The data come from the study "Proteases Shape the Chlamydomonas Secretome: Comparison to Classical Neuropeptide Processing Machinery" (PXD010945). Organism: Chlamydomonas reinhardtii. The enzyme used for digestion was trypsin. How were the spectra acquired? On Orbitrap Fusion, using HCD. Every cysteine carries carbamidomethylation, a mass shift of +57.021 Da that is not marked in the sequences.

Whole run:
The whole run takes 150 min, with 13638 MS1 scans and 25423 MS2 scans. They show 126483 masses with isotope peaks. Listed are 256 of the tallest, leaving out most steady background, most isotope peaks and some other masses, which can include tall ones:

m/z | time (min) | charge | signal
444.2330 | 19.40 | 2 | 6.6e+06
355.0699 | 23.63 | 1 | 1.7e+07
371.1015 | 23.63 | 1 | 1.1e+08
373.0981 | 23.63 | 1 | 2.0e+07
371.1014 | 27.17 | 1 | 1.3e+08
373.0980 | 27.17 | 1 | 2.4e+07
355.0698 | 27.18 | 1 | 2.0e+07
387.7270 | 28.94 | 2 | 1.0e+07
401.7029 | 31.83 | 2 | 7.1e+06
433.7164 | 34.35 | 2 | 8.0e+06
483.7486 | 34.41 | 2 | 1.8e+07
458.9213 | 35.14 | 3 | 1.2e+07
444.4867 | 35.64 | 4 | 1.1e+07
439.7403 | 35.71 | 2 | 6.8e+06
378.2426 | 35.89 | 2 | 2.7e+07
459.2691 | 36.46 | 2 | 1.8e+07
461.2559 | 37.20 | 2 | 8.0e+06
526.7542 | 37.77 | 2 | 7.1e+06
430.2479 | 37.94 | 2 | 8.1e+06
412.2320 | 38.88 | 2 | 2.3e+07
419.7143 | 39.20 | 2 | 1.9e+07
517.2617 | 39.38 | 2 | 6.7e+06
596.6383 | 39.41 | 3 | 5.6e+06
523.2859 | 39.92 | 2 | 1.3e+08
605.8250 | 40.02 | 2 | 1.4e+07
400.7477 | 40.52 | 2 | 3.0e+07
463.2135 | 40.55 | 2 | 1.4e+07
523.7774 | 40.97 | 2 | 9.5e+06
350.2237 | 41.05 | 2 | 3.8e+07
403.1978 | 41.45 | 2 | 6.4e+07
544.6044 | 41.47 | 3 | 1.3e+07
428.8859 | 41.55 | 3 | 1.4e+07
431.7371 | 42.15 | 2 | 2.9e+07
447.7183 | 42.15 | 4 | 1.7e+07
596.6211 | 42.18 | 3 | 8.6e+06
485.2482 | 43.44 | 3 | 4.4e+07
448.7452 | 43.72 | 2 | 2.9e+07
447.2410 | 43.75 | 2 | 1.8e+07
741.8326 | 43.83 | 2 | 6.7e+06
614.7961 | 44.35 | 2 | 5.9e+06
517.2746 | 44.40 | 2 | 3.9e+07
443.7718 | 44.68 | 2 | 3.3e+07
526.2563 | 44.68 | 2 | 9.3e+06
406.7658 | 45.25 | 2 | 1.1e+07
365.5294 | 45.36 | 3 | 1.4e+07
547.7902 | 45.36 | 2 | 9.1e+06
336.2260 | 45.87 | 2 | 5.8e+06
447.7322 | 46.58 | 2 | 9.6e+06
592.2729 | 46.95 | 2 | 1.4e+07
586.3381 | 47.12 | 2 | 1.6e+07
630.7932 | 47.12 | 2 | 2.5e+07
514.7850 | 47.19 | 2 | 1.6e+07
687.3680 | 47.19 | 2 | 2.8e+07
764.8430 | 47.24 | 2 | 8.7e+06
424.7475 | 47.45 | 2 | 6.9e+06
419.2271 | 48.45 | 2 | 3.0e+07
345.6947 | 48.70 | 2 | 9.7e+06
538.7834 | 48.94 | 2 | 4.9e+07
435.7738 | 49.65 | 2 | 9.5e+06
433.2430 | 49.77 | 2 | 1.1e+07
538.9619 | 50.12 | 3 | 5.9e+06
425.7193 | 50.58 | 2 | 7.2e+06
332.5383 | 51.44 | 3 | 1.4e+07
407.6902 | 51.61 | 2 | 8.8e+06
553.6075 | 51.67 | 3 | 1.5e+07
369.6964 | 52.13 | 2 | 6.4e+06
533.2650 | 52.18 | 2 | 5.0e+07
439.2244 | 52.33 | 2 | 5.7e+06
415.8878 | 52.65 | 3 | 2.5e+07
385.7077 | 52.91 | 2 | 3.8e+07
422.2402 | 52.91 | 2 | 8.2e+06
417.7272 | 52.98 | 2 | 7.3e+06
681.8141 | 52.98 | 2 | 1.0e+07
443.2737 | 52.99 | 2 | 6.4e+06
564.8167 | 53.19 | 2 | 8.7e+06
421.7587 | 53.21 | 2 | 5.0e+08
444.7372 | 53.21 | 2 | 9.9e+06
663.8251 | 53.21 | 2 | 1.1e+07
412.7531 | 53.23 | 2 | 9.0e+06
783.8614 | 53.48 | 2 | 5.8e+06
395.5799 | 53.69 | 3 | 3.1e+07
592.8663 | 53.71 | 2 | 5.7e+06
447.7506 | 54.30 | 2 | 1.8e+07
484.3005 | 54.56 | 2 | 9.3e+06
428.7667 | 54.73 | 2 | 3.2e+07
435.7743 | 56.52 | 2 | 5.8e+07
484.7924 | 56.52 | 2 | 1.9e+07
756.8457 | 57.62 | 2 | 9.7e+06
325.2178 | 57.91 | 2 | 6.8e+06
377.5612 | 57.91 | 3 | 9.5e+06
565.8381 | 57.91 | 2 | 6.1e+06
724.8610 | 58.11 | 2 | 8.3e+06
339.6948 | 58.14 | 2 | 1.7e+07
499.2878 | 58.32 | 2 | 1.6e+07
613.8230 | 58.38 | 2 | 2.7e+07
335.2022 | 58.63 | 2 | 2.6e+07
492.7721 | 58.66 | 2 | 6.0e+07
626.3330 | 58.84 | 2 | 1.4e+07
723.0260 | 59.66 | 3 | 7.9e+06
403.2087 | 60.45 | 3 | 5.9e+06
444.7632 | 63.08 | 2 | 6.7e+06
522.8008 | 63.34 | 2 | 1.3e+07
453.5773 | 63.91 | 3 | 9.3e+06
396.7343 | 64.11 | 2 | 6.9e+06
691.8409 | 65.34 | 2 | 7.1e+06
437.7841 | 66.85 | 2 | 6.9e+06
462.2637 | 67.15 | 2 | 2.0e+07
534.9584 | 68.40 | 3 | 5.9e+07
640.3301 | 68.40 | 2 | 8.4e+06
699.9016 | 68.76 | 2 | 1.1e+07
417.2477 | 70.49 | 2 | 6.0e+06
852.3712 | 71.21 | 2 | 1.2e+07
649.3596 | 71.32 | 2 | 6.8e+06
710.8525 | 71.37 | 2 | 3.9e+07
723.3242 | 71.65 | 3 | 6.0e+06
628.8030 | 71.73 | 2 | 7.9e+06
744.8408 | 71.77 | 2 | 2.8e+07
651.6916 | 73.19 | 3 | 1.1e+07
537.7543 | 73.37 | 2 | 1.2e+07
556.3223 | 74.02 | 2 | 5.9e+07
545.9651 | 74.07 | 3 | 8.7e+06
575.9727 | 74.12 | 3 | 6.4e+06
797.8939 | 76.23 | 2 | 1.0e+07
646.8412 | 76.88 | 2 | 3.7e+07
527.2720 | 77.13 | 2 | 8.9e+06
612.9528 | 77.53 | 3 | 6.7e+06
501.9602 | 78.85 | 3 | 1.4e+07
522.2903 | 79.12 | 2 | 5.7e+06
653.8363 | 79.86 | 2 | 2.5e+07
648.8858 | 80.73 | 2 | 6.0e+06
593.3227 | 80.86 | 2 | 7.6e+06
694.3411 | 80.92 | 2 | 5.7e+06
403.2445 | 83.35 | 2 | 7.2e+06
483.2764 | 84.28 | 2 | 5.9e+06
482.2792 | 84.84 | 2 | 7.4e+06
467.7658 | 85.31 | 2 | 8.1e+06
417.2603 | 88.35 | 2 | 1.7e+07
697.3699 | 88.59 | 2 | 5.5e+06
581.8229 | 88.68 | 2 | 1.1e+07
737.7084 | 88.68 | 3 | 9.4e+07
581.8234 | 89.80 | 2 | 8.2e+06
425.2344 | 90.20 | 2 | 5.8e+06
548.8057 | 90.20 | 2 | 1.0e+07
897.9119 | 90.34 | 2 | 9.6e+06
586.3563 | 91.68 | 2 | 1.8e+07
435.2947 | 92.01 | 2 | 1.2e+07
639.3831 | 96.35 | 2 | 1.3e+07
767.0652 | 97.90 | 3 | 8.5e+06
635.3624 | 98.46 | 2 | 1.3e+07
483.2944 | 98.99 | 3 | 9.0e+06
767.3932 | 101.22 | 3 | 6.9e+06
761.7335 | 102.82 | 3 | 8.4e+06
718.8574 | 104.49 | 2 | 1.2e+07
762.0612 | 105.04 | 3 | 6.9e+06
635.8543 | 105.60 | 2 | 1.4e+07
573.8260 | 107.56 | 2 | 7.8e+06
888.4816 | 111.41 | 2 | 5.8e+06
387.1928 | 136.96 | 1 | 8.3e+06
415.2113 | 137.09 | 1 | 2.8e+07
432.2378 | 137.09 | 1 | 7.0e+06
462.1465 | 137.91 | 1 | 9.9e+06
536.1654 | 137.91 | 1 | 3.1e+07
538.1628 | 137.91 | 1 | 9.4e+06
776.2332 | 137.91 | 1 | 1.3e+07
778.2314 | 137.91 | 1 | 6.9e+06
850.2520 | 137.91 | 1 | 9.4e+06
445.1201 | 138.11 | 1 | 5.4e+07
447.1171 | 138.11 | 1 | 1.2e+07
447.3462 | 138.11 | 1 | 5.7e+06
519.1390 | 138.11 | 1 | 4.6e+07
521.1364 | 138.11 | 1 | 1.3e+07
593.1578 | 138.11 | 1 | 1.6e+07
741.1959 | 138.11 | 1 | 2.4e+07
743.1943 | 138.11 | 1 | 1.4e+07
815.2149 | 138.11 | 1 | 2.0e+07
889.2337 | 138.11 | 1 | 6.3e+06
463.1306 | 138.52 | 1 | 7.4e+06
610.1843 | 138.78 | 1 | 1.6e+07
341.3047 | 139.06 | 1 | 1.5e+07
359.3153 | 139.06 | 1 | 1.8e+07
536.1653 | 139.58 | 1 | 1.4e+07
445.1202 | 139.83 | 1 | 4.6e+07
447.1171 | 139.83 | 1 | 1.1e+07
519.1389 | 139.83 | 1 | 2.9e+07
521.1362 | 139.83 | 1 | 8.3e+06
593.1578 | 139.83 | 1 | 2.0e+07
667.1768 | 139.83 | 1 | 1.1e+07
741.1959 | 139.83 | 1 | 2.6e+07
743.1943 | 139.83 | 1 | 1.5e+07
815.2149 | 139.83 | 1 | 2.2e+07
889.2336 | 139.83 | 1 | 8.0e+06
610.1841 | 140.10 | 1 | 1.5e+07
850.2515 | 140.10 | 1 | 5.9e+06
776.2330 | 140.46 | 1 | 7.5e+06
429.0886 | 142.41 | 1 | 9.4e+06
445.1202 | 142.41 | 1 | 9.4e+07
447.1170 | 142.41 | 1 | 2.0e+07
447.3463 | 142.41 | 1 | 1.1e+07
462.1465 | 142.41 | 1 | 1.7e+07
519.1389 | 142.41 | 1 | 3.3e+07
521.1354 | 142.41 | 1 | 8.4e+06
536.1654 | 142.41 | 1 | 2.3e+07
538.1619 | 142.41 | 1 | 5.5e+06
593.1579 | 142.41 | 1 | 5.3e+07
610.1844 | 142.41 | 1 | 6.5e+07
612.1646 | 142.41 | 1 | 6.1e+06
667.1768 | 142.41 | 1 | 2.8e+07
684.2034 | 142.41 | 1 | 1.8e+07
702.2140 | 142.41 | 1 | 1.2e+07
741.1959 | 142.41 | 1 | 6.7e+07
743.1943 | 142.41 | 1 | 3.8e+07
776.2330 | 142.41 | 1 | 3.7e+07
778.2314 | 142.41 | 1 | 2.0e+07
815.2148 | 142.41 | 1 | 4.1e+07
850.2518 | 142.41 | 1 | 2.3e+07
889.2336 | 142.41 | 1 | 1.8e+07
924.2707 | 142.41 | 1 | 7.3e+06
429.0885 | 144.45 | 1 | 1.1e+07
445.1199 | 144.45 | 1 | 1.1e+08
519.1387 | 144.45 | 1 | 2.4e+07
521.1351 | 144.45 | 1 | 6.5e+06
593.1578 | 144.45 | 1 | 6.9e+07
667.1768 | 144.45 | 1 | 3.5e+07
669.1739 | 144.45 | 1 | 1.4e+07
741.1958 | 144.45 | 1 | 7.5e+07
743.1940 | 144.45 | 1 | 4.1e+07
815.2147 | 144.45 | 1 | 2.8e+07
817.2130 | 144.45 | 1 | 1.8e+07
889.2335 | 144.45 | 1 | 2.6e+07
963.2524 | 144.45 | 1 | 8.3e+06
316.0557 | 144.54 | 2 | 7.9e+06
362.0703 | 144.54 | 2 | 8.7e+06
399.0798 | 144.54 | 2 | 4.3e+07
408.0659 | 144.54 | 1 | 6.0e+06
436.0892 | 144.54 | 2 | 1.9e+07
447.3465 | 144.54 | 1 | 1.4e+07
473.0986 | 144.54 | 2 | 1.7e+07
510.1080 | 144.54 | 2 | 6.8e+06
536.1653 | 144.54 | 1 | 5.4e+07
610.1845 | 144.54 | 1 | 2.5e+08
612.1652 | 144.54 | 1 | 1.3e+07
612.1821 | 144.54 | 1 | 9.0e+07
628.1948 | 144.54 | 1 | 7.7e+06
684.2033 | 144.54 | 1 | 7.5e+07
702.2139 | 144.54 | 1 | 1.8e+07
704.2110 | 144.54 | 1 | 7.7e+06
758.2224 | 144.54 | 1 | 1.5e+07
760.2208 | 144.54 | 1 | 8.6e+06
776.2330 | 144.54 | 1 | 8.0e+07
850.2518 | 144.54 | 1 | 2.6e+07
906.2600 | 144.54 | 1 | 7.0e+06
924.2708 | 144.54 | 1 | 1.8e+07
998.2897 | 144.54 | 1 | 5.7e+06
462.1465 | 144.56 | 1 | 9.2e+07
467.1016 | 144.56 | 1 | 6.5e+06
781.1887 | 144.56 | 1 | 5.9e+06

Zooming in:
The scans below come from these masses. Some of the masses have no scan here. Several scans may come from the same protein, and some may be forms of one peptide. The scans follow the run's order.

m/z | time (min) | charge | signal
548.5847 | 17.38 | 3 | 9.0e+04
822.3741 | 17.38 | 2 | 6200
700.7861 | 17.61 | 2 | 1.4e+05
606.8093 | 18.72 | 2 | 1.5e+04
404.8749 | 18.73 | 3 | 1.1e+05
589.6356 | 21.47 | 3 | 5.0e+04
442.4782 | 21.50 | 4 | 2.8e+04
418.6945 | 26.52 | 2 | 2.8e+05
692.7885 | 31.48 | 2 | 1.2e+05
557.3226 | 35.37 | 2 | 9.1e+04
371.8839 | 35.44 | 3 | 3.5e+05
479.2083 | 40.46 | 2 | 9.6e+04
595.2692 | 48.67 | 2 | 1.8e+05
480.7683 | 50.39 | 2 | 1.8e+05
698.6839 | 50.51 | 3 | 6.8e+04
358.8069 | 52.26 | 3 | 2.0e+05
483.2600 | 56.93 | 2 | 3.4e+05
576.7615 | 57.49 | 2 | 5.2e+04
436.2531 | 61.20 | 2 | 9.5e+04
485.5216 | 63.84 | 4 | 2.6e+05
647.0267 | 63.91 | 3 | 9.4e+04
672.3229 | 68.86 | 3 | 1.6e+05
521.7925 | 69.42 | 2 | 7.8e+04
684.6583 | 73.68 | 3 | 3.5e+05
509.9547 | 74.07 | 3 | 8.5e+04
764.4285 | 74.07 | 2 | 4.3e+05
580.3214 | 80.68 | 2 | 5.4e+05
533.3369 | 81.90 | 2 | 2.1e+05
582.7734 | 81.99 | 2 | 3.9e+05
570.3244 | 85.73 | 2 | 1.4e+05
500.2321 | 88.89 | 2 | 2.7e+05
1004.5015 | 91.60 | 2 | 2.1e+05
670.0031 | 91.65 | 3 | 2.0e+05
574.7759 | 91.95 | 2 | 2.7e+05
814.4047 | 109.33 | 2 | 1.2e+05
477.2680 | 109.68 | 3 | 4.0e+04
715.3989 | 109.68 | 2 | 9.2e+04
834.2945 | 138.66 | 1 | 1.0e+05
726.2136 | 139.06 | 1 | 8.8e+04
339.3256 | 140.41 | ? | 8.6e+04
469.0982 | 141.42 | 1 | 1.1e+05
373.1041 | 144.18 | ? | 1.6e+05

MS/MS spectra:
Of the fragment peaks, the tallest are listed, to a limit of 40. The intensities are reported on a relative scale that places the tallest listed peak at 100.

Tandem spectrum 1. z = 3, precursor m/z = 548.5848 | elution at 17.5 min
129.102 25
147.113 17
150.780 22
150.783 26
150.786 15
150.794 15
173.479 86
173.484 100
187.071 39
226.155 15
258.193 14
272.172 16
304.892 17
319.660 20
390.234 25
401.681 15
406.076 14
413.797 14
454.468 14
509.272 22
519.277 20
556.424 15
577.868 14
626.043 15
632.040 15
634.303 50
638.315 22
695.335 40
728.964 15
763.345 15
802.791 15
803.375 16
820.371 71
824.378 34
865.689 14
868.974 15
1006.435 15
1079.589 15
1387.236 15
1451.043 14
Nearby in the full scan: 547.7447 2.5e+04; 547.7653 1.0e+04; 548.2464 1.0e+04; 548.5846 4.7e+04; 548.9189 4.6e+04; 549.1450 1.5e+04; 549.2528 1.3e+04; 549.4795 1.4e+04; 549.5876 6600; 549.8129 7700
Candidate: GPKPEEGEGEDEATAK, probability 0.99
Fragment matches: 129.102: y1-H2O | 147.113: y1 | 319.660: b6++ | 390.234: y4 | 401.681: y8-H2O++ | 509.272: b5 | 519.277: y5 | 634.303: y6 | 638.315: b6 | 695.335: b7 | 763.345: y7 | 820.371: y8 | 824.378: b8 | 1006.435: y10

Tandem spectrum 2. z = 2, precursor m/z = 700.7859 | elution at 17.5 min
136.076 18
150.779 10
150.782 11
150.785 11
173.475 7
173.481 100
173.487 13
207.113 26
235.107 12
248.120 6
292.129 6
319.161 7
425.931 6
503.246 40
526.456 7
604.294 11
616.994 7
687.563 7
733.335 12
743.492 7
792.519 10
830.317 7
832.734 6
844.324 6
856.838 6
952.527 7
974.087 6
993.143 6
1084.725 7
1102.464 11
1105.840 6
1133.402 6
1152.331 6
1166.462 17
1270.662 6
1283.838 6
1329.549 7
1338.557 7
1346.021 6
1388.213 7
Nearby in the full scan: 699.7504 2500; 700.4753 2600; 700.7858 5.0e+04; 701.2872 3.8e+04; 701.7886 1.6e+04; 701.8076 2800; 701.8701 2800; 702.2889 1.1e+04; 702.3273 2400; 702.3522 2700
Candidate: YAGDNM[Oxidation]ETPSGDK, probability 0.99
Fragment matches: 136.076: Imm-Y | 207.113: a2 | 235.107: b2 | 292.129: b3 | 319.161: y3 | 503.246: y5 | 604.294: y6 | 733.335: y7 | 1102.464: y11-CH4SO | 1166.462: y11

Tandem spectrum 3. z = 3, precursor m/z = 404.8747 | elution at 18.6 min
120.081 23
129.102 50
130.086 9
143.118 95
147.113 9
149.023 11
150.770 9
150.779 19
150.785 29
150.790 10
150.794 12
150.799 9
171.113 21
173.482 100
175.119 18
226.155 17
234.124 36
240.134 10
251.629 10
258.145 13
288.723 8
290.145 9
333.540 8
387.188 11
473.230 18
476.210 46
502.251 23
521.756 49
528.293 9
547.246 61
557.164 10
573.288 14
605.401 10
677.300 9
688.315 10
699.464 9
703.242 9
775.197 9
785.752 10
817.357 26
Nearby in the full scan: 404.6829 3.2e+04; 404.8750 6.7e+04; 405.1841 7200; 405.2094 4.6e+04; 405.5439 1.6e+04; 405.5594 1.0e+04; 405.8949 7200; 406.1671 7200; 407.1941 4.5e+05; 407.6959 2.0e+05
Candidate: AVPKEDAPEEK, probability 0.99
Fragment matches: 129.102: y1-H2O | 130.086: y1-NH3 | 143.118: a2 | 147.113: y1 | 171.113: b2 | 251.629: y4++ | 258.145: y2-H2O | 387.188: y3-H2O | 473.230: y8++ | 502.251: y4 | 521.756: y9++ | 573.288: y5 | 688.315: y6 | 817.357: y7

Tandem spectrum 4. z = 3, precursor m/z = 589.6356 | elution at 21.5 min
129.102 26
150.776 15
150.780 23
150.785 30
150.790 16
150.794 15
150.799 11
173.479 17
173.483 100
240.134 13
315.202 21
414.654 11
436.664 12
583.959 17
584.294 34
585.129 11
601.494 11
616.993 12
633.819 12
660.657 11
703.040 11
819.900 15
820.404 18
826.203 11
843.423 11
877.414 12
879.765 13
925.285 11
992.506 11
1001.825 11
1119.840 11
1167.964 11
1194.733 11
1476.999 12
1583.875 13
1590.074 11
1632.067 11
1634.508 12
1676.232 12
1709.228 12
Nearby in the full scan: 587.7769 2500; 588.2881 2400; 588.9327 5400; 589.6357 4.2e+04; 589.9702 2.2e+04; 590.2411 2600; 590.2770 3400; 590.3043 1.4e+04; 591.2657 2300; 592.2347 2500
Candidate: KDEKPPTQEAGAEAPAK, probability 0.90
Fragment matches: 129.102: y1-H2O | 315.202: y3 | 583.959: p-NH3+++ | 584.294: p-NH3+++ isotope | 633.819: y13++ | 819.900: y16++ | 820.404: y16++ isotope | 843.423: y9

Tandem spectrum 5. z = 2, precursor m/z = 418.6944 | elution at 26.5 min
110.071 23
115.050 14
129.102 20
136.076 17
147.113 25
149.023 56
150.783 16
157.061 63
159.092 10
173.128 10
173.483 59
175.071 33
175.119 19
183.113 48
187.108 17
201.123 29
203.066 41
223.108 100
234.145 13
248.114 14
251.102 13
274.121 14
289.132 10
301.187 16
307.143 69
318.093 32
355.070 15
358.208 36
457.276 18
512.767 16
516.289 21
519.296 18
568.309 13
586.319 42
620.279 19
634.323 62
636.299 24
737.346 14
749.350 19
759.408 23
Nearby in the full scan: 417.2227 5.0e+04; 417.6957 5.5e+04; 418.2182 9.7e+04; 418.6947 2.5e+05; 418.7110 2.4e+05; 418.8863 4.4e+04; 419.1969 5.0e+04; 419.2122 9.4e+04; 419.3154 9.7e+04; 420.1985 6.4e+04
Candidate: SDDVLCK, probability 0.98
Fragment matches: 129.102: y1-H2O | 147.113: y1 | 175.071: a2 | 203.066: b2 | 289.132: y2-H2O | 307.143: y2 | 318.093: b3 | 519.296: y4 | 634.323: y5 | 749.350: y6
Another precursor seems to contribute: SYEVGPGK (2+), giving 251.102: b2 | 301.187: y3 | 358.208: y4 | 457.276: y5 | 586.319: y6

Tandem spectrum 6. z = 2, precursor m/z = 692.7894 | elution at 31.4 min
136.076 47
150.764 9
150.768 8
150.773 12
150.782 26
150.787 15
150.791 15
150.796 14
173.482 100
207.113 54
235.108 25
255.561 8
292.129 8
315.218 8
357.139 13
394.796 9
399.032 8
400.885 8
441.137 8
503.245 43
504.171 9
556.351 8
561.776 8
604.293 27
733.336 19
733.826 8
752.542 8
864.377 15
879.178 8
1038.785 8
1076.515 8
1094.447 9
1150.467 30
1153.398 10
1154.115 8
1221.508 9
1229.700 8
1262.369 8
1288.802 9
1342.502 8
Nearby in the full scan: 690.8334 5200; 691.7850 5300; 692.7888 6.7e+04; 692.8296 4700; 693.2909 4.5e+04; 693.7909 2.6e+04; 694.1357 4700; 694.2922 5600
Compared with scan 2, this peptide measures about 15.99 Da lighter. The peaks in common include scan 2's b2, b3, y5, y6 and y7. Moved by the same mass: scan 2's y11 to 1150.467.
Candidate: YAGDNMETPSGDK, probability 0.99
Fragment matches: 136.076: Imm-Y | 207.113: a2 | 235.108: b2 | 292.129: b3 | 357.139: internal PSGD | 503.245: y5 | 504.171: b5-NH3 | 604.293: y6 | 733.336: y7 | 864.377: y8 | 1150.467: y11 | 1221.508: y12

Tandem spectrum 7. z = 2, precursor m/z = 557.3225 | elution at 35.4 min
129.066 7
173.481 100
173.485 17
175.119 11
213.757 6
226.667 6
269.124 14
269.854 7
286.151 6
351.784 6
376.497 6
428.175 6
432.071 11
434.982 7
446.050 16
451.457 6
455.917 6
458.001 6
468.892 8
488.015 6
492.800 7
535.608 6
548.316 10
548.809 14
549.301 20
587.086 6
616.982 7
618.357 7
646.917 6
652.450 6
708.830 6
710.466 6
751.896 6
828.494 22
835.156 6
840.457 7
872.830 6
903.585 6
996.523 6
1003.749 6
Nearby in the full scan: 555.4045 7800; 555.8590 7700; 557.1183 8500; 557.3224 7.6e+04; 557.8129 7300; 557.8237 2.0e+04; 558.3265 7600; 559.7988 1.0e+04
Candidate: ERPLSGTVVR, probability 0.99
Fragment matches: 175.119: y1 | 269.124: b2-NH3 | 286.151: b2 | 492.800: y9++ | 548.316: p-H2O++ | 548.809: p-NH3++ | 618.357: y6 | 828.494: y8 | 840.457: b8

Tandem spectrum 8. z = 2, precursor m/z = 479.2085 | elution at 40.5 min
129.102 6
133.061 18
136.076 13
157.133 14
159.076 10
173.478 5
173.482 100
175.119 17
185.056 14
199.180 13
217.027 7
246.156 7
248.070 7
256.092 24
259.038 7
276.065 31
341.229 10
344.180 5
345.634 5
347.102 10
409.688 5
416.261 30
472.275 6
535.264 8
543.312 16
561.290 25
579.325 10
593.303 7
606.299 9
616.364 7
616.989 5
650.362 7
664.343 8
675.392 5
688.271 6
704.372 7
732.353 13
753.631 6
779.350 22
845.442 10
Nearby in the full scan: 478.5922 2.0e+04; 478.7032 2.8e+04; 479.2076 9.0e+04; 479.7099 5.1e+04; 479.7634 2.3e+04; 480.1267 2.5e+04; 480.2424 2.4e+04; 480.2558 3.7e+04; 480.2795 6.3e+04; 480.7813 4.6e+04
Candidate: no confident match

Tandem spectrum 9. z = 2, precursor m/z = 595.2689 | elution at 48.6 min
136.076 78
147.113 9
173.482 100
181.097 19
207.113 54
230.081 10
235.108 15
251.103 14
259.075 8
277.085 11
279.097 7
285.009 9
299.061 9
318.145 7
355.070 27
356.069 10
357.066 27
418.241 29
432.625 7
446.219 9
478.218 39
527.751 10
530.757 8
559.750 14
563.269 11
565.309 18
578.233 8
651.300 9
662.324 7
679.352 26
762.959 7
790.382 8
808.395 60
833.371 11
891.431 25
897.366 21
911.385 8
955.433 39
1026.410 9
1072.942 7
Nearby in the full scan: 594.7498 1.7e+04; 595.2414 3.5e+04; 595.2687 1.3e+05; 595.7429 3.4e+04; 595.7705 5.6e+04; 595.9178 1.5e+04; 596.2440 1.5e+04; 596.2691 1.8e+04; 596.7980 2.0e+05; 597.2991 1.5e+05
Candidate: AYM[Oxidation]ENFGSVR, probability 0.99
Fragment matches: 136.076: Imm-Y | 207.113: a2 | 235.108: b2 | 259.075: internal M[Oxidation]E-H2O | 277.085: internal M[Oxidation]E | 318.145: b3-CH4SO | 418.241: y4 | 446.219: y8-CH4SO++ | 478.218: y8++ | 527.751: y9-CH4SO++ | 559.750: y9++ | 563.269: p-CH4SO++ | 565.309: y5 | 662.324: y6-NH3 | 679.352: y6 | 790.382: y7-H2O | 808.395: y7 | 891.431: y8-CH4SO | 955.433: y8

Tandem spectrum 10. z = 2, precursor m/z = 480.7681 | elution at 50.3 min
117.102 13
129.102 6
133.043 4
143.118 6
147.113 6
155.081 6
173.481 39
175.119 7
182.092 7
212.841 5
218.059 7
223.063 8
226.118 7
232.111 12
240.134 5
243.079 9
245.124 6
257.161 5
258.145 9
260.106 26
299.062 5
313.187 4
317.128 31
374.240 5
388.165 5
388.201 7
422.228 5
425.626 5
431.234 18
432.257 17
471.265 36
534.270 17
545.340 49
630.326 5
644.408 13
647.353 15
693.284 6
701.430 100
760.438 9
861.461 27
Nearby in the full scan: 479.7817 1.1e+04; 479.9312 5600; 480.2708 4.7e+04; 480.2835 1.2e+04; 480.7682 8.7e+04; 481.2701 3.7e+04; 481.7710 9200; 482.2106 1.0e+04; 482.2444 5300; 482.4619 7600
Candidate: VCGVLAVSR, probability 0.99
Fragment matches: 133.043: Imm-C(cam) | 175.119: y1 | 218.059: internal CG | 232.111: a2 | 240.134: internal AVS-H2O | 245.124: y2-NH3 | 258.145: internal AVS | 260.106: b2 | 317.128: b3 | 422.228: y8-H2O++ | 431.234: y8++ | 432.257: y4 | 545.340: y5 | 644.408: y6 | 701.430: y7 | 861.461: y8

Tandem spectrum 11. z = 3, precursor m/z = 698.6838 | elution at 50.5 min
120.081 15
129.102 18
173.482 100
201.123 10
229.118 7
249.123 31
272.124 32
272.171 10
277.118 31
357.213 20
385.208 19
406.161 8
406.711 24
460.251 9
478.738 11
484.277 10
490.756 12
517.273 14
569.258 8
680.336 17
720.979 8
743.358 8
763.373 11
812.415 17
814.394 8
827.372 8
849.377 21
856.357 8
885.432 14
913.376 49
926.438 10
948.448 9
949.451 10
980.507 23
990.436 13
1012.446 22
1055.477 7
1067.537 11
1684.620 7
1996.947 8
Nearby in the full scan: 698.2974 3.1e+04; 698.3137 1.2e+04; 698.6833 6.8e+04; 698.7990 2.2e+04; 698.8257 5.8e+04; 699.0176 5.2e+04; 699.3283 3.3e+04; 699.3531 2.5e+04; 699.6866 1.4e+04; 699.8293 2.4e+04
Candidate: KVDAEEAAAAASPAPAAAEEPK, probability 0.90
Fragment matches: 129.102: y1-H2O | 406.711: y8++ | 478.738: b10++ | 490.756: y10++ | 743.358: b7 | 812.415: y8 | 814.394: b8 | 885.432: b9 | 980.507: y10 | 1067.537: y11
Another precursor seems to contribute: FEEYM[Oxidation]YGTSPR (2+), giving 272.171: y2 | 277.118: b2 | 406.161: b3 | 460.251: y4 | 517.273: y5 | 680.336: y6 | 827.372: y7 | 990.436: y8

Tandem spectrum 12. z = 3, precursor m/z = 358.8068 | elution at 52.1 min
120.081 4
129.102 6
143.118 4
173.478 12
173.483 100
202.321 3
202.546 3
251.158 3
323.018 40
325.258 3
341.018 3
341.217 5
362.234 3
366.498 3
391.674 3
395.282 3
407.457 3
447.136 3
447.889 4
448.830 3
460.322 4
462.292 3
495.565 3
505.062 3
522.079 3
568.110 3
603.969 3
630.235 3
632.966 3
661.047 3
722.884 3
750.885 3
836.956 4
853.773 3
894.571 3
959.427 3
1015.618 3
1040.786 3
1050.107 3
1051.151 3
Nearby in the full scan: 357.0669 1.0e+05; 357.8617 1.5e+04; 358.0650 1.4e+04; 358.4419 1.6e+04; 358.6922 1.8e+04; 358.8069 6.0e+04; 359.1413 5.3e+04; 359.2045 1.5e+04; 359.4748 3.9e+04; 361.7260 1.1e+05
Candidate: unknown

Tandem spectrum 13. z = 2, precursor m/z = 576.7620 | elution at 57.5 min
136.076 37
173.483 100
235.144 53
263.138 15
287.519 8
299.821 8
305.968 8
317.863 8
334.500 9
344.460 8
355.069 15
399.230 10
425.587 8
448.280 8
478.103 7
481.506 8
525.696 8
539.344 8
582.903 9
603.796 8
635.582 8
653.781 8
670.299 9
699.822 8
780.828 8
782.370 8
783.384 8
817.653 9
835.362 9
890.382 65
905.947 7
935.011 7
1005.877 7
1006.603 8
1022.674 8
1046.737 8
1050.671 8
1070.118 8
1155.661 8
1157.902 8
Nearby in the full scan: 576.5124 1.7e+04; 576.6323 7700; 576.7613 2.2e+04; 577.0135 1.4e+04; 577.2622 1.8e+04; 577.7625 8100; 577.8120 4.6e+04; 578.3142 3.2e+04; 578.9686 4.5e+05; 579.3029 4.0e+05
Candidate: YVGYSTCFR, probability 0.90
Fragment matches: 136.076: Imm-Y | 235.144: a2 | 263.138: b2 | 670.299: y5 | 890.382: y7

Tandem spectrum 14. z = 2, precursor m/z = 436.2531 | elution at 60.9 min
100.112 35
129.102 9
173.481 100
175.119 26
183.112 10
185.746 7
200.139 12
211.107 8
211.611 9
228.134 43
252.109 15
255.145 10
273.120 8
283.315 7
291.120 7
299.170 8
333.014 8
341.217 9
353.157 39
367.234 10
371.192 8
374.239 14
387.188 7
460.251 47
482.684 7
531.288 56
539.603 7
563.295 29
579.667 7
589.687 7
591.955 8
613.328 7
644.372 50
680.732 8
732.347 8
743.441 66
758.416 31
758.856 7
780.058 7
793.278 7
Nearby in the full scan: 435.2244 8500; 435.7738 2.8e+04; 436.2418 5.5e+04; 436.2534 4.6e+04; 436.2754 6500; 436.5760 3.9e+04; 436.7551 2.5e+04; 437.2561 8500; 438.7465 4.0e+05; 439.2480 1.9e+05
Candidate: INLAGIDR, probability 0.90
Fragment matches: 175.119: y1 | 200.139: a2 | 211.107: b2-NH3 | 228.134: b2 | 273.120: y2-NH3 | 299.170: internal NLA | 341.217: b3 | 460.251: y4 | 531.288: y5 | 644.372: y6 | 758.416: y7

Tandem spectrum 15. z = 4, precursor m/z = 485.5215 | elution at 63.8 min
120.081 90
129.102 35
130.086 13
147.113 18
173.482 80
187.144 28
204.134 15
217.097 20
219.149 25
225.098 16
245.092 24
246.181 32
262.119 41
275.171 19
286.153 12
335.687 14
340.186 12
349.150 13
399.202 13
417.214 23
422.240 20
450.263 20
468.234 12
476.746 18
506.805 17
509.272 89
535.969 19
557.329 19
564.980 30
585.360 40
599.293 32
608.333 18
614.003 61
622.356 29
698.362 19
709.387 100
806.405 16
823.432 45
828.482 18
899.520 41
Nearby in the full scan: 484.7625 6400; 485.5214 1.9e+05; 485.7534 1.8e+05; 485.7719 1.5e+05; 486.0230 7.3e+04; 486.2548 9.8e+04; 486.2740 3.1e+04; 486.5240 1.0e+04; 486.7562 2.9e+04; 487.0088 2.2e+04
Candidate: VFSHGAVQTIADKPIEVK, probability 0.99
Fragment matches: 120.081: Imm-F | 129.102: y1-H2O | 130.086: y1-NH3 | 147.113: y1 | 219.149: a2 | 225.098: internal SH | 246.181: y2 | 340.186: internal PIE | 450.263: y8++ | 506.805: y9++ | 535.969: y15+++ | 557.329: y10++ | 564.980: y16+++ | 585.360: y5 | 599.293: b6 | 614.003: y17+++ | 698.362: b7 | 828.482: y7 | 899.520: y8
Another precursor seems to contribute: FNSISFAGK (2+), giving 204.134: y2 | 262.119: b2 | 275.171: y3 | 349.150: b3 | 422.240: y4 | 509.272: y5 | 622.356: y6 | 709.387: y7 | 823.432: y8

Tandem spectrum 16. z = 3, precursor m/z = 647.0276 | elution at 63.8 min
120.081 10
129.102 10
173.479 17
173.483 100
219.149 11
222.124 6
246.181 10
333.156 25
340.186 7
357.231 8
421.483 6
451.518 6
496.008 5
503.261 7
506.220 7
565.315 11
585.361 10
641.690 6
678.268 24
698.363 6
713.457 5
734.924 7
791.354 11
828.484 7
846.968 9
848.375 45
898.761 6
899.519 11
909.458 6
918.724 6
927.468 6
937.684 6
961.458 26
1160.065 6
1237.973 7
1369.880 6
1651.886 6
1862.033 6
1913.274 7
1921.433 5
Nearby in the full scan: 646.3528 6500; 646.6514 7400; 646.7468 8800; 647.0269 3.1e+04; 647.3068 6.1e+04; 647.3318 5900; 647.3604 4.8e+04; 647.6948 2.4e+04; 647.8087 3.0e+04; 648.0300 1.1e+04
The same neutral mass as scan 15, in a different charge state and at about the same time. The peaks in common include that scan's b7, y2, y5, y7 and y8.
Candidate: VFSHGAVQTIADKPIEVK, probability 0.99
Fragment matches: 120.081: Imm-F | 129.102: y1-H2O | 219.149: a2 | 246.181: y2 | 340.186: internal PIE | 357.231: y6++ | 585.361: y5 | 698.363: b7 | 713.457: y6 | 734.924: y14++ | 828.484: y7 | 846.968: y16++ | 899.519: y8 | 909.458: b9-H2O | 927.468: b9

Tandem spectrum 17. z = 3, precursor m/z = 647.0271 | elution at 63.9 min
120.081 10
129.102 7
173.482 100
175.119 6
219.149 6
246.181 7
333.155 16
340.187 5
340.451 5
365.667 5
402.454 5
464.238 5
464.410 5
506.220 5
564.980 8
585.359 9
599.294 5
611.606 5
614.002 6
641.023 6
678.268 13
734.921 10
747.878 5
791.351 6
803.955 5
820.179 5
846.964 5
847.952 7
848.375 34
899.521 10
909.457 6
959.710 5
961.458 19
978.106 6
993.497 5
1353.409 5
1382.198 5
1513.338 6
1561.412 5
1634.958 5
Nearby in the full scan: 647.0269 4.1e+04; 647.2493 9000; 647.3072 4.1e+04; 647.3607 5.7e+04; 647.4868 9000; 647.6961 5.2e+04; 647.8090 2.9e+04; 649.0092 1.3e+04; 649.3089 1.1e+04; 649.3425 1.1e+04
Same precursor as scan 16 and at about the same time. Recurring here: scan 16's y2, y5, y8, y14++ and y16++.
Candidate: VFSHGAVQTIADKPIEVK, probability 0.90
Fragment matches: 120.081: Imm-F | 129.102: y1-H2O | 219.149: a2 | 246.181: y2 | 464.238: b9++ | 564.980: y16+++ | 585.359: y5 | 599.294: b6 | 614.002: y17+++ | 641.023: p-H2O+++ | 734.921: y14++ | 846.964: y16++ | 899.521: y8 | 909.457: b9-H2O

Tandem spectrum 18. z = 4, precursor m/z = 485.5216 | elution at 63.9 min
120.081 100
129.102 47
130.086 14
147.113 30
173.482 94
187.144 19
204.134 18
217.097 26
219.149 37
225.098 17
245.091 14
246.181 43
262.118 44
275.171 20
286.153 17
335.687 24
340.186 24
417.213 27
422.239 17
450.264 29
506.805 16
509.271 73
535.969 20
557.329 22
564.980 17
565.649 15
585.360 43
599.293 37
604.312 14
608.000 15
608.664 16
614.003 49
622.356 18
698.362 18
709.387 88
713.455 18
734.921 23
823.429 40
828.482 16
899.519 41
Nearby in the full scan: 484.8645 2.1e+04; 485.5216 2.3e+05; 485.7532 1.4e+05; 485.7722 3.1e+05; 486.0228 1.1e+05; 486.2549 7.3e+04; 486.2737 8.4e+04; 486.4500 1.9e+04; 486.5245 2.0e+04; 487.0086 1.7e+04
Same precursor as scan 15 and at about the same time. Shared peaks include scan 15's y7, y8, y8++, y9++, y10++, y15+++, y16+++ and y17+++.
Candidate: VFSHGAVQTIADKPIEVK, probability 0.99
Fragment matches: 120.081: Imm-F | 129.102: y1-H2O | 130.086: y1-NH3 | 147.113: y1 | 219.149: a2 | 225.098: internal SH | 246.181: y2 | 340.186: internal PIE | 450.264: y8++ | 506.805: y9++ | 535.969: y15+++ | 557.329: y10++ | 564.980: y16+++ | 585.360: y5 | 599.293: b6 | 614.003: y17+++ | 698.362: b7 | 713.455: y6 | 734.921: y14++ | 828.482: y7 | 899.519: y8
Another precursor seems to contribute: FNSISFAGK (2+), giving 204.134: y2 | 262.118: b2 | 275.171: y3 | 422.239: y4 | 509.271: y5 | 622.356: y6 | 709.387: y7 | 823.429: y8

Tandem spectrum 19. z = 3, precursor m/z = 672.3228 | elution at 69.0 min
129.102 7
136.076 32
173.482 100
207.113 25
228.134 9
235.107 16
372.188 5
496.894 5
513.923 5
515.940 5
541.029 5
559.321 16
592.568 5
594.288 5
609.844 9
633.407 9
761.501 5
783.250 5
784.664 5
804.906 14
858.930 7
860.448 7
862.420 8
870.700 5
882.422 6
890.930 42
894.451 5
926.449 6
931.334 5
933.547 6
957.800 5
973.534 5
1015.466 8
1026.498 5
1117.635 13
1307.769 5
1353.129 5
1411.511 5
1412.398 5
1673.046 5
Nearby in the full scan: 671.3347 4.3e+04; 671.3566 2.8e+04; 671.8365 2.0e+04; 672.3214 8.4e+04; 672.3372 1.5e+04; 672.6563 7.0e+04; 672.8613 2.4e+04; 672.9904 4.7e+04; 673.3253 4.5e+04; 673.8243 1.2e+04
Compared with scan 2, the neutral mass is about 614.39 Da heavier. Recurring here: that scan's b2. Shifted by that mass: scan 2's y3 to 933.547 (y8 here), y5 to 1117.635 (y10 here).
Candidate: YAGDNM[Oxidation]ETPSGDKFVVLR, probability 0.99
Fragment matches: 136.076: Imm-Y | 207.113: a2 | 235.107: b2 | 559.321: y10++ | 594.288: y16+++ | 609.844: y11++ | 633.407: y5 | 761.501: y6 | 804.906: y14++ | 858.930: y16-CH4SO++ | 862.420: y15++ | 882.422: y16-NH3++ | 890.930: y16++ | 894.451: y17-CH4SO++ | 926.449: y17++ | 933.547: y8 | 1117.635: y10

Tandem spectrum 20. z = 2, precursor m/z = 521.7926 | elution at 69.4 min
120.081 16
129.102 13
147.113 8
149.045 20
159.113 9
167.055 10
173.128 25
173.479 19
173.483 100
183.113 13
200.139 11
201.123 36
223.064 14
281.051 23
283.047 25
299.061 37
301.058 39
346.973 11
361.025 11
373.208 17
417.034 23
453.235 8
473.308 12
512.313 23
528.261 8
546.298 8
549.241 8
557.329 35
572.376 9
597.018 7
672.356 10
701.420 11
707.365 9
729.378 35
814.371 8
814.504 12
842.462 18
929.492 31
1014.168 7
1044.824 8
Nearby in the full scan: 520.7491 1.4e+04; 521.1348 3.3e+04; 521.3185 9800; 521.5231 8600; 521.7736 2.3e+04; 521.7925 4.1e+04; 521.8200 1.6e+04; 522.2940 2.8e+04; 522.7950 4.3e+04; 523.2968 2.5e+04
Candidate: ISLGDPIEAK, probability 0.99
Fragment matches: 129.102: y1-H2O | 147.113: y1 | 173.128: a2 | 183.113: b2-H2O | 200.139: y2-H2O | 201.123: b2 | 557.329: y5 | 672.356: y6 | 729.378: y7 | 842.462: y8 | 929.492: y9

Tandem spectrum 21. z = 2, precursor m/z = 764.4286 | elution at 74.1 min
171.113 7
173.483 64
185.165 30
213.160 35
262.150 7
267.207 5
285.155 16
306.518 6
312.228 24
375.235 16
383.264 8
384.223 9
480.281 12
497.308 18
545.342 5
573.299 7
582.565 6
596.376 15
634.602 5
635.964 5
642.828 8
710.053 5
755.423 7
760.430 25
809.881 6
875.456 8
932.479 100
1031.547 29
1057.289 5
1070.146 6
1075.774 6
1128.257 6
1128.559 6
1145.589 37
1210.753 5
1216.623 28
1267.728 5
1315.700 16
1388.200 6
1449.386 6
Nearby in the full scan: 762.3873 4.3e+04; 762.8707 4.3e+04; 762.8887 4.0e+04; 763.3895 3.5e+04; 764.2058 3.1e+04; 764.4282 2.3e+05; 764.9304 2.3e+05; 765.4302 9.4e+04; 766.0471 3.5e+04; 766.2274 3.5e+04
Candidate: LVVANVGDSQAVLSR, probability 0.99
Fragment matches: 171.113: internal VA | 185.165: a2 | 213.160: b2 | 262.150: y2 | 285.155: internal VAN | 312.228: b3 | 375.235: y3 | 383.264: b4 | 384.223: internal VVAN | 480.281: b5-NH3 | 497.308: b5 | 545.342: y5 | 573.299: y11++ | 596.376: b6 | 755.423: p-H2O++ | 760.430: y7 | 875.456: y8 | 932.479: y9 | 1031.547: y10 | 1128.559: y11-NH3 | 1145.589: y11 | 1216.623: y12 | 1315.700: y13

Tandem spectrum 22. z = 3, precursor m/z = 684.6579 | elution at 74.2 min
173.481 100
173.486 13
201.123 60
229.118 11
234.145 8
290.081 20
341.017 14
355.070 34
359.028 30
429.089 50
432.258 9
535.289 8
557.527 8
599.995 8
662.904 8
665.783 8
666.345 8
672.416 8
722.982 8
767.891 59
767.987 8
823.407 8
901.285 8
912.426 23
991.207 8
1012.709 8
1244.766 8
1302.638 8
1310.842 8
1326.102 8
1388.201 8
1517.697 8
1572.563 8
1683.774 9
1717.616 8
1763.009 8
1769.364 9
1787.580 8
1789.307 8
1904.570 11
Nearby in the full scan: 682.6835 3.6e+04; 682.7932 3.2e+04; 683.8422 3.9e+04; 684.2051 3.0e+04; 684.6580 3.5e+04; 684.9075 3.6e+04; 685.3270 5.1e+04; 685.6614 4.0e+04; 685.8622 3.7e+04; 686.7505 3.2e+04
Candidate: MDGTLTEAHIDFADMRAR isolated at M+2, probability 0.60
Fragment matches: 823.407: y14++ | 1302.638: y11

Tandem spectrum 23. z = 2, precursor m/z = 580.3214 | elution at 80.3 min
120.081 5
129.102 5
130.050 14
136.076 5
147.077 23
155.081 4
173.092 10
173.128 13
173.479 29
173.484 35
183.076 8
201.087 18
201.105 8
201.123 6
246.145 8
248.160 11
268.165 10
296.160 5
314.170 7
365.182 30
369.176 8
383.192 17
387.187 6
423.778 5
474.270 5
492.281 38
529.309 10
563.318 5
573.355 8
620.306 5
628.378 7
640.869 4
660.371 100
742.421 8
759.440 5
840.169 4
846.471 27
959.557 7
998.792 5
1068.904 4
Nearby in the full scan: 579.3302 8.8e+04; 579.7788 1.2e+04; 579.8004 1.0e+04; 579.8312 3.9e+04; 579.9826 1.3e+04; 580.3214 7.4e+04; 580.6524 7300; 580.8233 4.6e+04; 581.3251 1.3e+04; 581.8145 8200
Candidate: EAISVPAPFTK, probability 0.99
Fragment matches: 120.081: Imm-F | 129.102: y1-H2O | 173.092: a2 | 173.128: internal IS-CO | 183.076: b2-H2O | 201.087: b2 | 201.123: internal IS | 248.160: y2 | 268.165: internal VPA | 296.160: b3-H2O | 314.170: b3 | 383.192: b4-H2O | 474.270: y4-H2O | 492.281: y4 | 563.318: y5 | 660.371: y6 | 759.440: y7 | 846.471: y8 | 959.557: y9

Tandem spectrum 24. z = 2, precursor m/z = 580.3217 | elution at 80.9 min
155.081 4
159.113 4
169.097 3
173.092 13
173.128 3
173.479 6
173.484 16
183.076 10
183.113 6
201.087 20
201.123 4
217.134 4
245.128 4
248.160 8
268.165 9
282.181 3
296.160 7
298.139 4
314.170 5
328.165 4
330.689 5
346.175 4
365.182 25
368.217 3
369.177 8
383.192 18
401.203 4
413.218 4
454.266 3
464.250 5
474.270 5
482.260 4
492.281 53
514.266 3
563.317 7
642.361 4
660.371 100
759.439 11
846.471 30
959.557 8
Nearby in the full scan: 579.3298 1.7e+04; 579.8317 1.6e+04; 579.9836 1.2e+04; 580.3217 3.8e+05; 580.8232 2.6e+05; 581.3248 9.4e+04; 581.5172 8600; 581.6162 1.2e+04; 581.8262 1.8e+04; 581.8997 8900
The same precursor as scan 23. Recurring here: that scan's b3, y2, y4, y5, y6, y7, y8 and y9.
Candidate: EAISVPAPFTK, probability 0.99
Fragment matches: 169.097: internal PA | 173.092: a2 | 173.128: internal IS-CO | 183.076: b2-H2O | 183.113: internal IS-H2O | 201.087: b2 | 201.123: internal IS | 217.134: internal PF-CO | 245.128: internal PF | 248.160: y2 | 268.165: internal VPA | 296.160: b3-H2O | 314.170: b3 | 328.165: internal PFT-H2O | 330.689: y6++ | 346.175: internal PFT | 383.192: b4-H2O | 401.203: b4 | 413.218: internal PAPF | 474.270: y4-H2O | 482.260: b5-H2O | 492.281: y4 | 514.266: internal PAPFT | 563.317: y5 | 642.361: y6-H2O | 660.371: y6 | 759.439: y7 | 846.471: y8 | 959.557: y9

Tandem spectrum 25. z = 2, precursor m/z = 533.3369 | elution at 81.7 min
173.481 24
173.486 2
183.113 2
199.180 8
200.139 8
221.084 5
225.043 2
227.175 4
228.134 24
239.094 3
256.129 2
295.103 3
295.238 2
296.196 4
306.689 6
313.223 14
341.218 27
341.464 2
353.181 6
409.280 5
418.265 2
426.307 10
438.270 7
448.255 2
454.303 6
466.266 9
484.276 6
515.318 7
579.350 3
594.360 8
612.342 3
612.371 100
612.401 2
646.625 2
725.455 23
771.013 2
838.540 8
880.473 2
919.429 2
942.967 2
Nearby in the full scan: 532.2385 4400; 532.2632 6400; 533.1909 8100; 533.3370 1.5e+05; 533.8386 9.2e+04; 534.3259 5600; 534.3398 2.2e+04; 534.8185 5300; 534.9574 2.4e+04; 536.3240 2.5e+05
Candidate: GGILLPPSAIK, probability 0.99
Fragment matches: 199.180: internal IL-CO | 200.139: a3 | 227.175: internal IL | 228.134: b3 | 256.129: internal PSA | 306.689: y6++ | 313.223: y3-H2O | 341.218: b4 | 353.181: internal PPSA | 418.265: y4 | 426.307: a5 | 454.303: b5 | 466.266: internal PPSAI | 515.318: y5 | 594.360: y6-H2O | 612.371: y6 | 725.455: y7 | 838.540: y8

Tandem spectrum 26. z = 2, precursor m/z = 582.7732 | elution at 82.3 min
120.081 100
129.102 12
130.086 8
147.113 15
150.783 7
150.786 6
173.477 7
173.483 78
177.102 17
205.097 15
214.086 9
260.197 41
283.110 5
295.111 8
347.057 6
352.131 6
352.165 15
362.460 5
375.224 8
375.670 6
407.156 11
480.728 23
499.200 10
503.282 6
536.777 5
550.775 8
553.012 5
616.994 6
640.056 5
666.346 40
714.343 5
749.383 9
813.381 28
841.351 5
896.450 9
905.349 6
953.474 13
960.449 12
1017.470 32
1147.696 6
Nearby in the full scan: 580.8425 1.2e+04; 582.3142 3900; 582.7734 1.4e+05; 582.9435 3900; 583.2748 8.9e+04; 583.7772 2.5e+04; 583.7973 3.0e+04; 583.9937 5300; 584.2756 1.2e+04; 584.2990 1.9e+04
Candidate: FGFM[Oxidation]YQDLK, probability 0.99
Fragment matches: 120.081: Imm-F | 129.102: y1-H2O | 130.086: y1-NH3 | 147.113: y1 | 177.102: a2 | 205.097: b2 | 260.197: y2 | 295.111: internal FM[Oxidation] | 352.131: internal GFM[Oxidation] | 352.165: b3 | 375.224: y3 | 407.156: internal YQD | 480.728: y7++ | 499.200: b4 | 503.282: y4 | 550.775: p-CH4SO++ | 666.346: y5 | 749.383: y6-CH4SO | 813.381: y6 | 841.351: b7-CH4SO | 896.450: y7-CH4SO | 905.349: b7 | 953.474: y8-CH4SO | 960.449: y7 | 1017.470: y8

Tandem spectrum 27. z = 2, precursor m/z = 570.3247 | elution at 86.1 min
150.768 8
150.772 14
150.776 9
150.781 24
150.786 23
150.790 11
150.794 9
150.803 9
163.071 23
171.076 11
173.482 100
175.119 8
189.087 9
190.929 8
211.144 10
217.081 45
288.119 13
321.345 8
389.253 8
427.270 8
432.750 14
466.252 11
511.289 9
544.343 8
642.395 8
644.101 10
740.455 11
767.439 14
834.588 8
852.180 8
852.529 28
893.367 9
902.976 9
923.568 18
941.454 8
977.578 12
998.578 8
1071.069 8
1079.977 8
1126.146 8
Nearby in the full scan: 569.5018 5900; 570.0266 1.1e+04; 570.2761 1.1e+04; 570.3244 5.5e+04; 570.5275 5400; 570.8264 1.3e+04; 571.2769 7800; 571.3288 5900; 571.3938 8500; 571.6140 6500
Candidate: unidentified

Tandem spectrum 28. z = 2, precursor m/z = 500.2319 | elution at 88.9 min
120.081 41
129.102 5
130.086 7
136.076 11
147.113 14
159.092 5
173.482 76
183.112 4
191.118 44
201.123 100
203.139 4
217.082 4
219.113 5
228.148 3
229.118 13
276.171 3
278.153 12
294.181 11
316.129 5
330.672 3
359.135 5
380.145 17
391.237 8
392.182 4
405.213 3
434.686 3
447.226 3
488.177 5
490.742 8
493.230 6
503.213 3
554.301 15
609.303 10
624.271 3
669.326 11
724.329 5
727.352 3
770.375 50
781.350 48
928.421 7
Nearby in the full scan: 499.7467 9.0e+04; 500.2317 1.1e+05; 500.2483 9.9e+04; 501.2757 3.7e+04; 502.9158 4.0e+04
Candidate: AFGDWEFK, probability 0.99
Fragment matches: 120.081: Imm-F | 129.102: y1-H2O | 130.086: y1-NH3 | 147.113: y1 | 159.092: Imm-W | 191.118: a2 | 219.113: b2 | 276.171: y2-H2O | 294.181: y2 | 359.135: internal GDW | 405.213: y3-H2O | 488.177: internal GDWE | 609.303: y4 | 724.329: y5 | 781.350: y6 | 928.421: y7

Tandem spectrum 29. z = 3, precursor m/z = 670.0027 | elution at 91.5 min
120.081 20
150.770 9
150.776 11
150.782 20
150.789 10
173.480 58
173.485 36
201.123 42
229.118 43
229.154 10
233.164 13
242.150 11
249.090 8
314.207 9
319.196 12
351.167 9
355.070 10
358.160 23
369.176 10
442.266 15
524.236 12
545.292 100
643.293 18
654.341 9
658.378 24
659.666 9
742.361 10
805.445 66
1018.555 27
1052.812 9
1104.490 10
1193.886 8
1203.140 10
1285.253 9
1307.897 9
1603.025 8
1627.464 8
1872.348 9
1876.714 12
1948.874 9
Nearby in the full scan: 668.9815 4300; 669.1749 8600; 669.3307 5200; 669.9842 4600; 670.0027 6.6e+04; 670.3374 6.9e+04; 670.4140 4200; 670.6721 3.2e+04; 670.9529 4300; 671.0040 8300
Candidate: VEEVADVTM[Oxidation]GGVFLPETAK, probability 0.99
Fragment matches: 120.081: Imm-F | 201.123: a2 | 229.118: b2 | 249.090: internal TM[Oxidation] | 319.196: y3 | 358.160: b3 | 545.292: y5 | 643.293: b6 | 658.378: y6 | 742.361: b7 | 805.445: y7 | 1018.555: y10 | 1104.490: b11

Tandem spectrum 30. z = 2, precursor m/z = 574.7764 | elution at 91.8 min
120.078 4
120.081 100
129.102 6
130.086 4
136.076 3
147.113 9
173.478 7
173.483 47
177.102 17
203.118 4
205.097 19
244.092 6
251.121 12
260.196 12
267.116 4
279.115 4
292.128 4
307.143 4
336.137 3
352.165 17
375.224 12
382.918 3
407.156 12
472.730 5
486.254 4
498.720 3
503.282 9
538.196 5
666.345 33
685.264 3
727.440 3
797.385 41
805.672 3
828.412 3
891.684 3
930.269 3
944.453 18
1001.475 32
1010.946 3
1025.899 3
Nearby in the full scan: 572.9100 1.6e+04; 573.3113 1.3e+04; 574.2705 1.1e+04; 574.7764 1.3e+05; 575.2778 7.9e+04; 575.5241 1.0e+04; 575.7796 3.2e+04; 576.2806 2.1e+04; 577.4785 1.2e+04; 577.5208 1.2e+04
Compared with scan 26, this peptide measures about 15.99 Da lighter. Shared peaks include that scan's b2, b3, y1, y2, y3, y4 and y5. Shifted by that mass, divided by the ion's charge: that scan's y6 to 797.385, y7 to 944.453, y7++ to 472.730, y8 to 1001.475.
Candidate: FGFMYQDLK, probability 0.99
Fragment matches: 120.081: Imm-F | 129.102: y1-H2O | 130.086: y1-NH3 | 136.076: Imm-Y | 147.113: y1 | 177.102: a2 | 205.097: b2 | 244.092: internal QD | 251.121: internal FM-CO | 260.196: y2 | 279.115: internal FM | 292.128: internal YQ | 336.137: internal GFM | 352.165: b3 | 375.224: y3 | 407.156: internal YQD | 472.730: y7++ | 486.254: y4-NH3 | 503.282: y4 | 538.196: internal MYQD | 666.345: y5 | 797.385: y6 | 944.453: y7 | 1001.475: y8

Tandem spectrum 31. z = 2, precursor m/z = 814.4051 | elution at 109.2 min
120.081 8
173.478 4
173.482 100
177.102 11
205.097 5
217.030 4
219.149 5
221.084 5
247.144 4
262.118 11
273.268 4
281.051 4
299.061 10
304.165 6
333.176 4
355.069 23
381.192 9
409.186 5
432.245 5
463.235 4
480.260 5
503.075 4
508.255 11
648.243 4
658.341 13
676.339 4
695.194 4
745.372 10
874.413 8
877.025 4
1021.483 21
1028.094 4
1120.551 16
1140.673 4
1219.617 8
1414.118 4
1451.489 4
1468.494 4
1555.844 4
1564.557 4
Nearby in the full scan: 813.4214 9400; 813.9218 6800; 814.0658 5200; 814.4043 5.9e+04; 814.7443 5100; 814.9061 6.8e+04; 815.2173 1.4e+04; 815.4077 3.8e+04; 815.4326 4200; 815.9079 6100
Candidate: GFGFVVFESPEVADK, probability 0.99
Fragment matches: 120.081: Imm-F | 177.102: a2 | 205.097: b2 | 262.118: b3 | 304.165: internal GFV | 333.176: y3 | 381.192: a4 | 409.186: b4 | 432.245: y4 | 480.260: a5 | 508.255: b5 | 658.341: y6 | 745.372: y7 | 874.413: y8 | 1021.483: y9 | 1120.551: y10 | 1219.617: y11

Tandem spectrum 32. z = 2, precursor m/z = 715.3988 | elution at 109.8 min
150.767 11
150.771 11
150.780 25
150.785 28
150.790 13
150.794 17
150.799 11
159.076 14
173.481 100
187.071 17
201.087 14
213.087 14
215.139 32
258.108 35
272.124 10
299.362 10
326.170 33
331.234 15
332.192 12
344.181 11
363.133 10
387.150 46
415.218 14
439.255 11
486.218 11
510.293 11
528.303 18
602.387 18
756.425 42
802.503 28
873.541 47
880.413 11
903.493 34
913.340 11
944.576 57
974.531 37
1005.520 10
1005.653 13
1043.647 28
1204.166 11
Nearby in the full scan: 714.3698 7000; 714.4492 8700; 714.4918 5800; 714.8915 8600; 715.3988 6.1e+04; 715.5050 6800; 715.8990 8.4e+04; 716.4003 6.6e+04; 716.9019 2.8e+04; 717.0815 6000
Candidate: DAAEVAASLTGLALK, probability 0.99
Fragment matches: 159.076: a2 | 187.071: b2 | 258.108: b3 | 272.124: internal AAE | 331.234: y3 | 387.150: b4 | 486.218: b5 | 602.387: y6 | 802.503: y8 | 873.541: y9 | 944.576: y10 | 1043.647: y11
Another precursor seems to contribute: ELTLAFPDIVNAK (2+), giving 332.192: y3 | 344.181: b3 | 528.303: b5 | 756.425: y7 | 903.493: y8 | 974.531: y9

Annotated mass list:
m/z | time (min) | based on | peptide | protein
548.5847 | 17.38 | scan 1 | GPKPEEGEGEDEATAK | SERRATE/Ars2 C-terminal domain-containing protein (A0A2K3D001)
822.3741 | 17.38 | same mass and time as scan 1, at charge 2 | GPKPEEGEGEDEATAK | SERRATE/Ars2 C-terminal domain-containing protein (A0A2K3D001)
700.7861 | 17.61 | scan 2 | YAGDNM[Oxidation]ETPSGDK | 20 kDa chaperonin, chloroplastic (A8IJY7)
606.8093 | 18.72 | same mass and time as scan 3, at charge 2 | AVPKEDAPEEK | RRM domain-containing protein (A0A2K3DJU4)
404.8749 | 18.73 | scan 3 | AVPKEDAPEEK | RRM domain-containing protein (A0A2K3DJU4)
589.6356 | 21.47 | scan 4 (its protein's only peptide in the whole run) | KDEKPPTQEAGAEAPAK | H2B (rests on one peptide)
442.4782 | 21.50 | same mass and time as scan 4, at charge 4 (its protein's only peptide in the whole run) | KDEKPPTQEAGAEAPAK | H2B (rests on one peptide)
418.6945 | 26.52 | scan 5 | SDDVLCK | 20 kDa chaperonin, chloroplastic (A8IJY7)
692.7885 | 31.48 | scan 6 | YAGDNMETPSGDK | 20 kDa chaperonin, chloroplastic (A8IJY7)
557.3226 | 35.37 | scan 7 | ERPLSGTVVR | 20 kDa chaperonin, chloroplastic (A8IJY7)
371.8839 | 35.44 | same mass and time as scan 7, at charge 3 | ERPLSGTVVR | 20 kDa chaperonin, chloroplastic (A8IJY7)
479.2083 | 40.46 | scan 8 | unknown | -
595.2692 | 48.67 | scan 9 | AYM[Oxidation]ENFGSVR | RRM domain-containing protein (A0A2K3DJU4)
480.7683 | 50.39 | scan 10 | VCGVLAVSR | protein-serine/threonine phosphatase (A0A2K3DU16)
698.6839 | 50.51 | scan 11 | KVDAEEAAAAASPAPAAAEEPK | Thioredoxin domain-containing protein (A0A2K3E1G0)
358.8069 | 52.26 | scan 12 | unknown | -
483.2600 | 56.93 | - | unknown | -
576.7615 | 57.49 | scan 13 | YVGYSTCFR | serine--tRNA ligase (A8IRT6)
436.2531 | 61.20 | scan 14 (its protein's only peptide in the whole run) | INLAGIDR | Ribosome production factor 2 homolog (A8IWU0) (rests on one peptide)
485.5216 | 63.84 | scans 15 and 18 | VFSHGAVQTIADKPIEVK | RRM domain-containing protein (A0A2K3DJU4)
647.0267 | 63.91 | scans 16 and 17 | VFSHGAVQTIADKPIEVK | RRM domain-containing protein (A0A2K3DJU4)
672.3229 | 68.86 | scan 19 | YAGDNM[Oxidation]ETPSGDKFVVLR | 20 kDa chaperonin, chloroplastic (A8IJY7)
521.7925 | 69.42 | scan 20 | ISLGDPIEAK | SERRATE/Ars2 C-terminal domain-containing protein (A0A2K3D001)
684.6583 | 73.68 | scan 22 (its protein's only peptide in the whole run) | MDGTLTEAHIDFADMRAR isolated at M+2 (uncertain) | Uncharacterized protein (A8HQ44), if the peptide is right (rests on one peptide)
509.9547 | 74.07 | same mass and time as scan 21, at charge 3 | LVVANVGDSQAVLSR | protein-serine/threonine phosphatase (A0A2K3DU16)
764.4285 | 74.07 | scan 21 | LVVANVGDSQAVLSR | protein-serine/threonine phosphatase (A0A2K3DU16)
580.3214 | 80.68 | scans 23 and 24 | EAISVPAPFTK | 20 kDa chaperonin, chloroplastic (A8IJY7)
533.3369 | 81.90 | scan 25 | GGILLPPSAIK | 20 kDa chaperonin, chloroplastic (A8IJY7)
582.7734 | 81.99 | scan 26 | FGFM[Oxidation]YQDLK | 20 kDa chaperonin, chloroplastic (A8IJY7)
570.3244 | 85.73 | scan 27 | unknown | -
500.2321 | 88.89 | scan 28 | AFGDWEFK | protein-serine/threonine phosphatase (A0A2K3DU16)
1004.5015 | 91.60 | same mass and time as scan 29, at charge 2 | VEEVADVTM[Oxidation]GGVFLPETAK | 20 kDa chaperonin, chloroplastic (A8IJY7)
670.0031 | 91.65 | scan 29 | VEEVADVTM[Oxidation]GGVFLPETAK | 20 kDa chaperonin, chloroplastic (A8IJY7)
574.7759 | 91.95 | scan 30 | FGFMYQDLK | 20 kDa chaperonin, chloroplastic (A8IJY7)
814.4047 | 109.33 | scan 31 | GFGFVVFESPEVADK | RRM domain-containing protein (A0A2K3DJU4)
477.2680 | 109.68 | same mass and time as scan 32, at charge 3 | DAAEVAASLTGLALK | protein-serine/threonine phosphatase (A0A2K3DU16)
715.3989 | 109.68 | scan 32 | DAAEVAASLTGLALK | protein-serine/threonine phosphatase (A0A2K3DU16)
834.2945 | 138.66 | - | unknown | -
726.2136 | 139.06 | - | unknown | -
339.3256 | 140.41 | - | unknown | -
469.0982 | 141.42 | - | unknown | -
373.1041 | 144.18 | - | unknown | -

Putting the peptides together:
- Scans 1 and 20: 2 peptides of SERRATE/Ars2 C-terminal domain-containing protein (CHLRE_13g575900v5, A0A2K3D001). These scans cover residues 403-418 and 436-445 of its 673 residues.
- Scans 2, 5, 6, 7, 19, 23, 24, 25, 26, 29 and 30: 8 peptides of 20 kDa chaperonin, chloroplastic (CHLRE_12g505850v5, A8IJY7). These scans cover residues 27-37, 58-68, 104-112, 155-183 and 213-237 of its 238 residues.
- Scans 3, 9, 15, 16, 17, 18 and 31: 4 peptides of RRM domain-containing protein (CHLRE_07g330300v5, A0A2K3DJU4). These scans cover residues 31-40, 55-69, 87-97 and 164-181 of its 454 residues.
- Scans 10, 21, 28 and 32: 4 peptides of protein-serine/threonine phosphatase (CHLRE_04g218150v5, A0A2K3DU16). These scans cover residues 228-242, 281-297 and 376-390 of its 436 residues.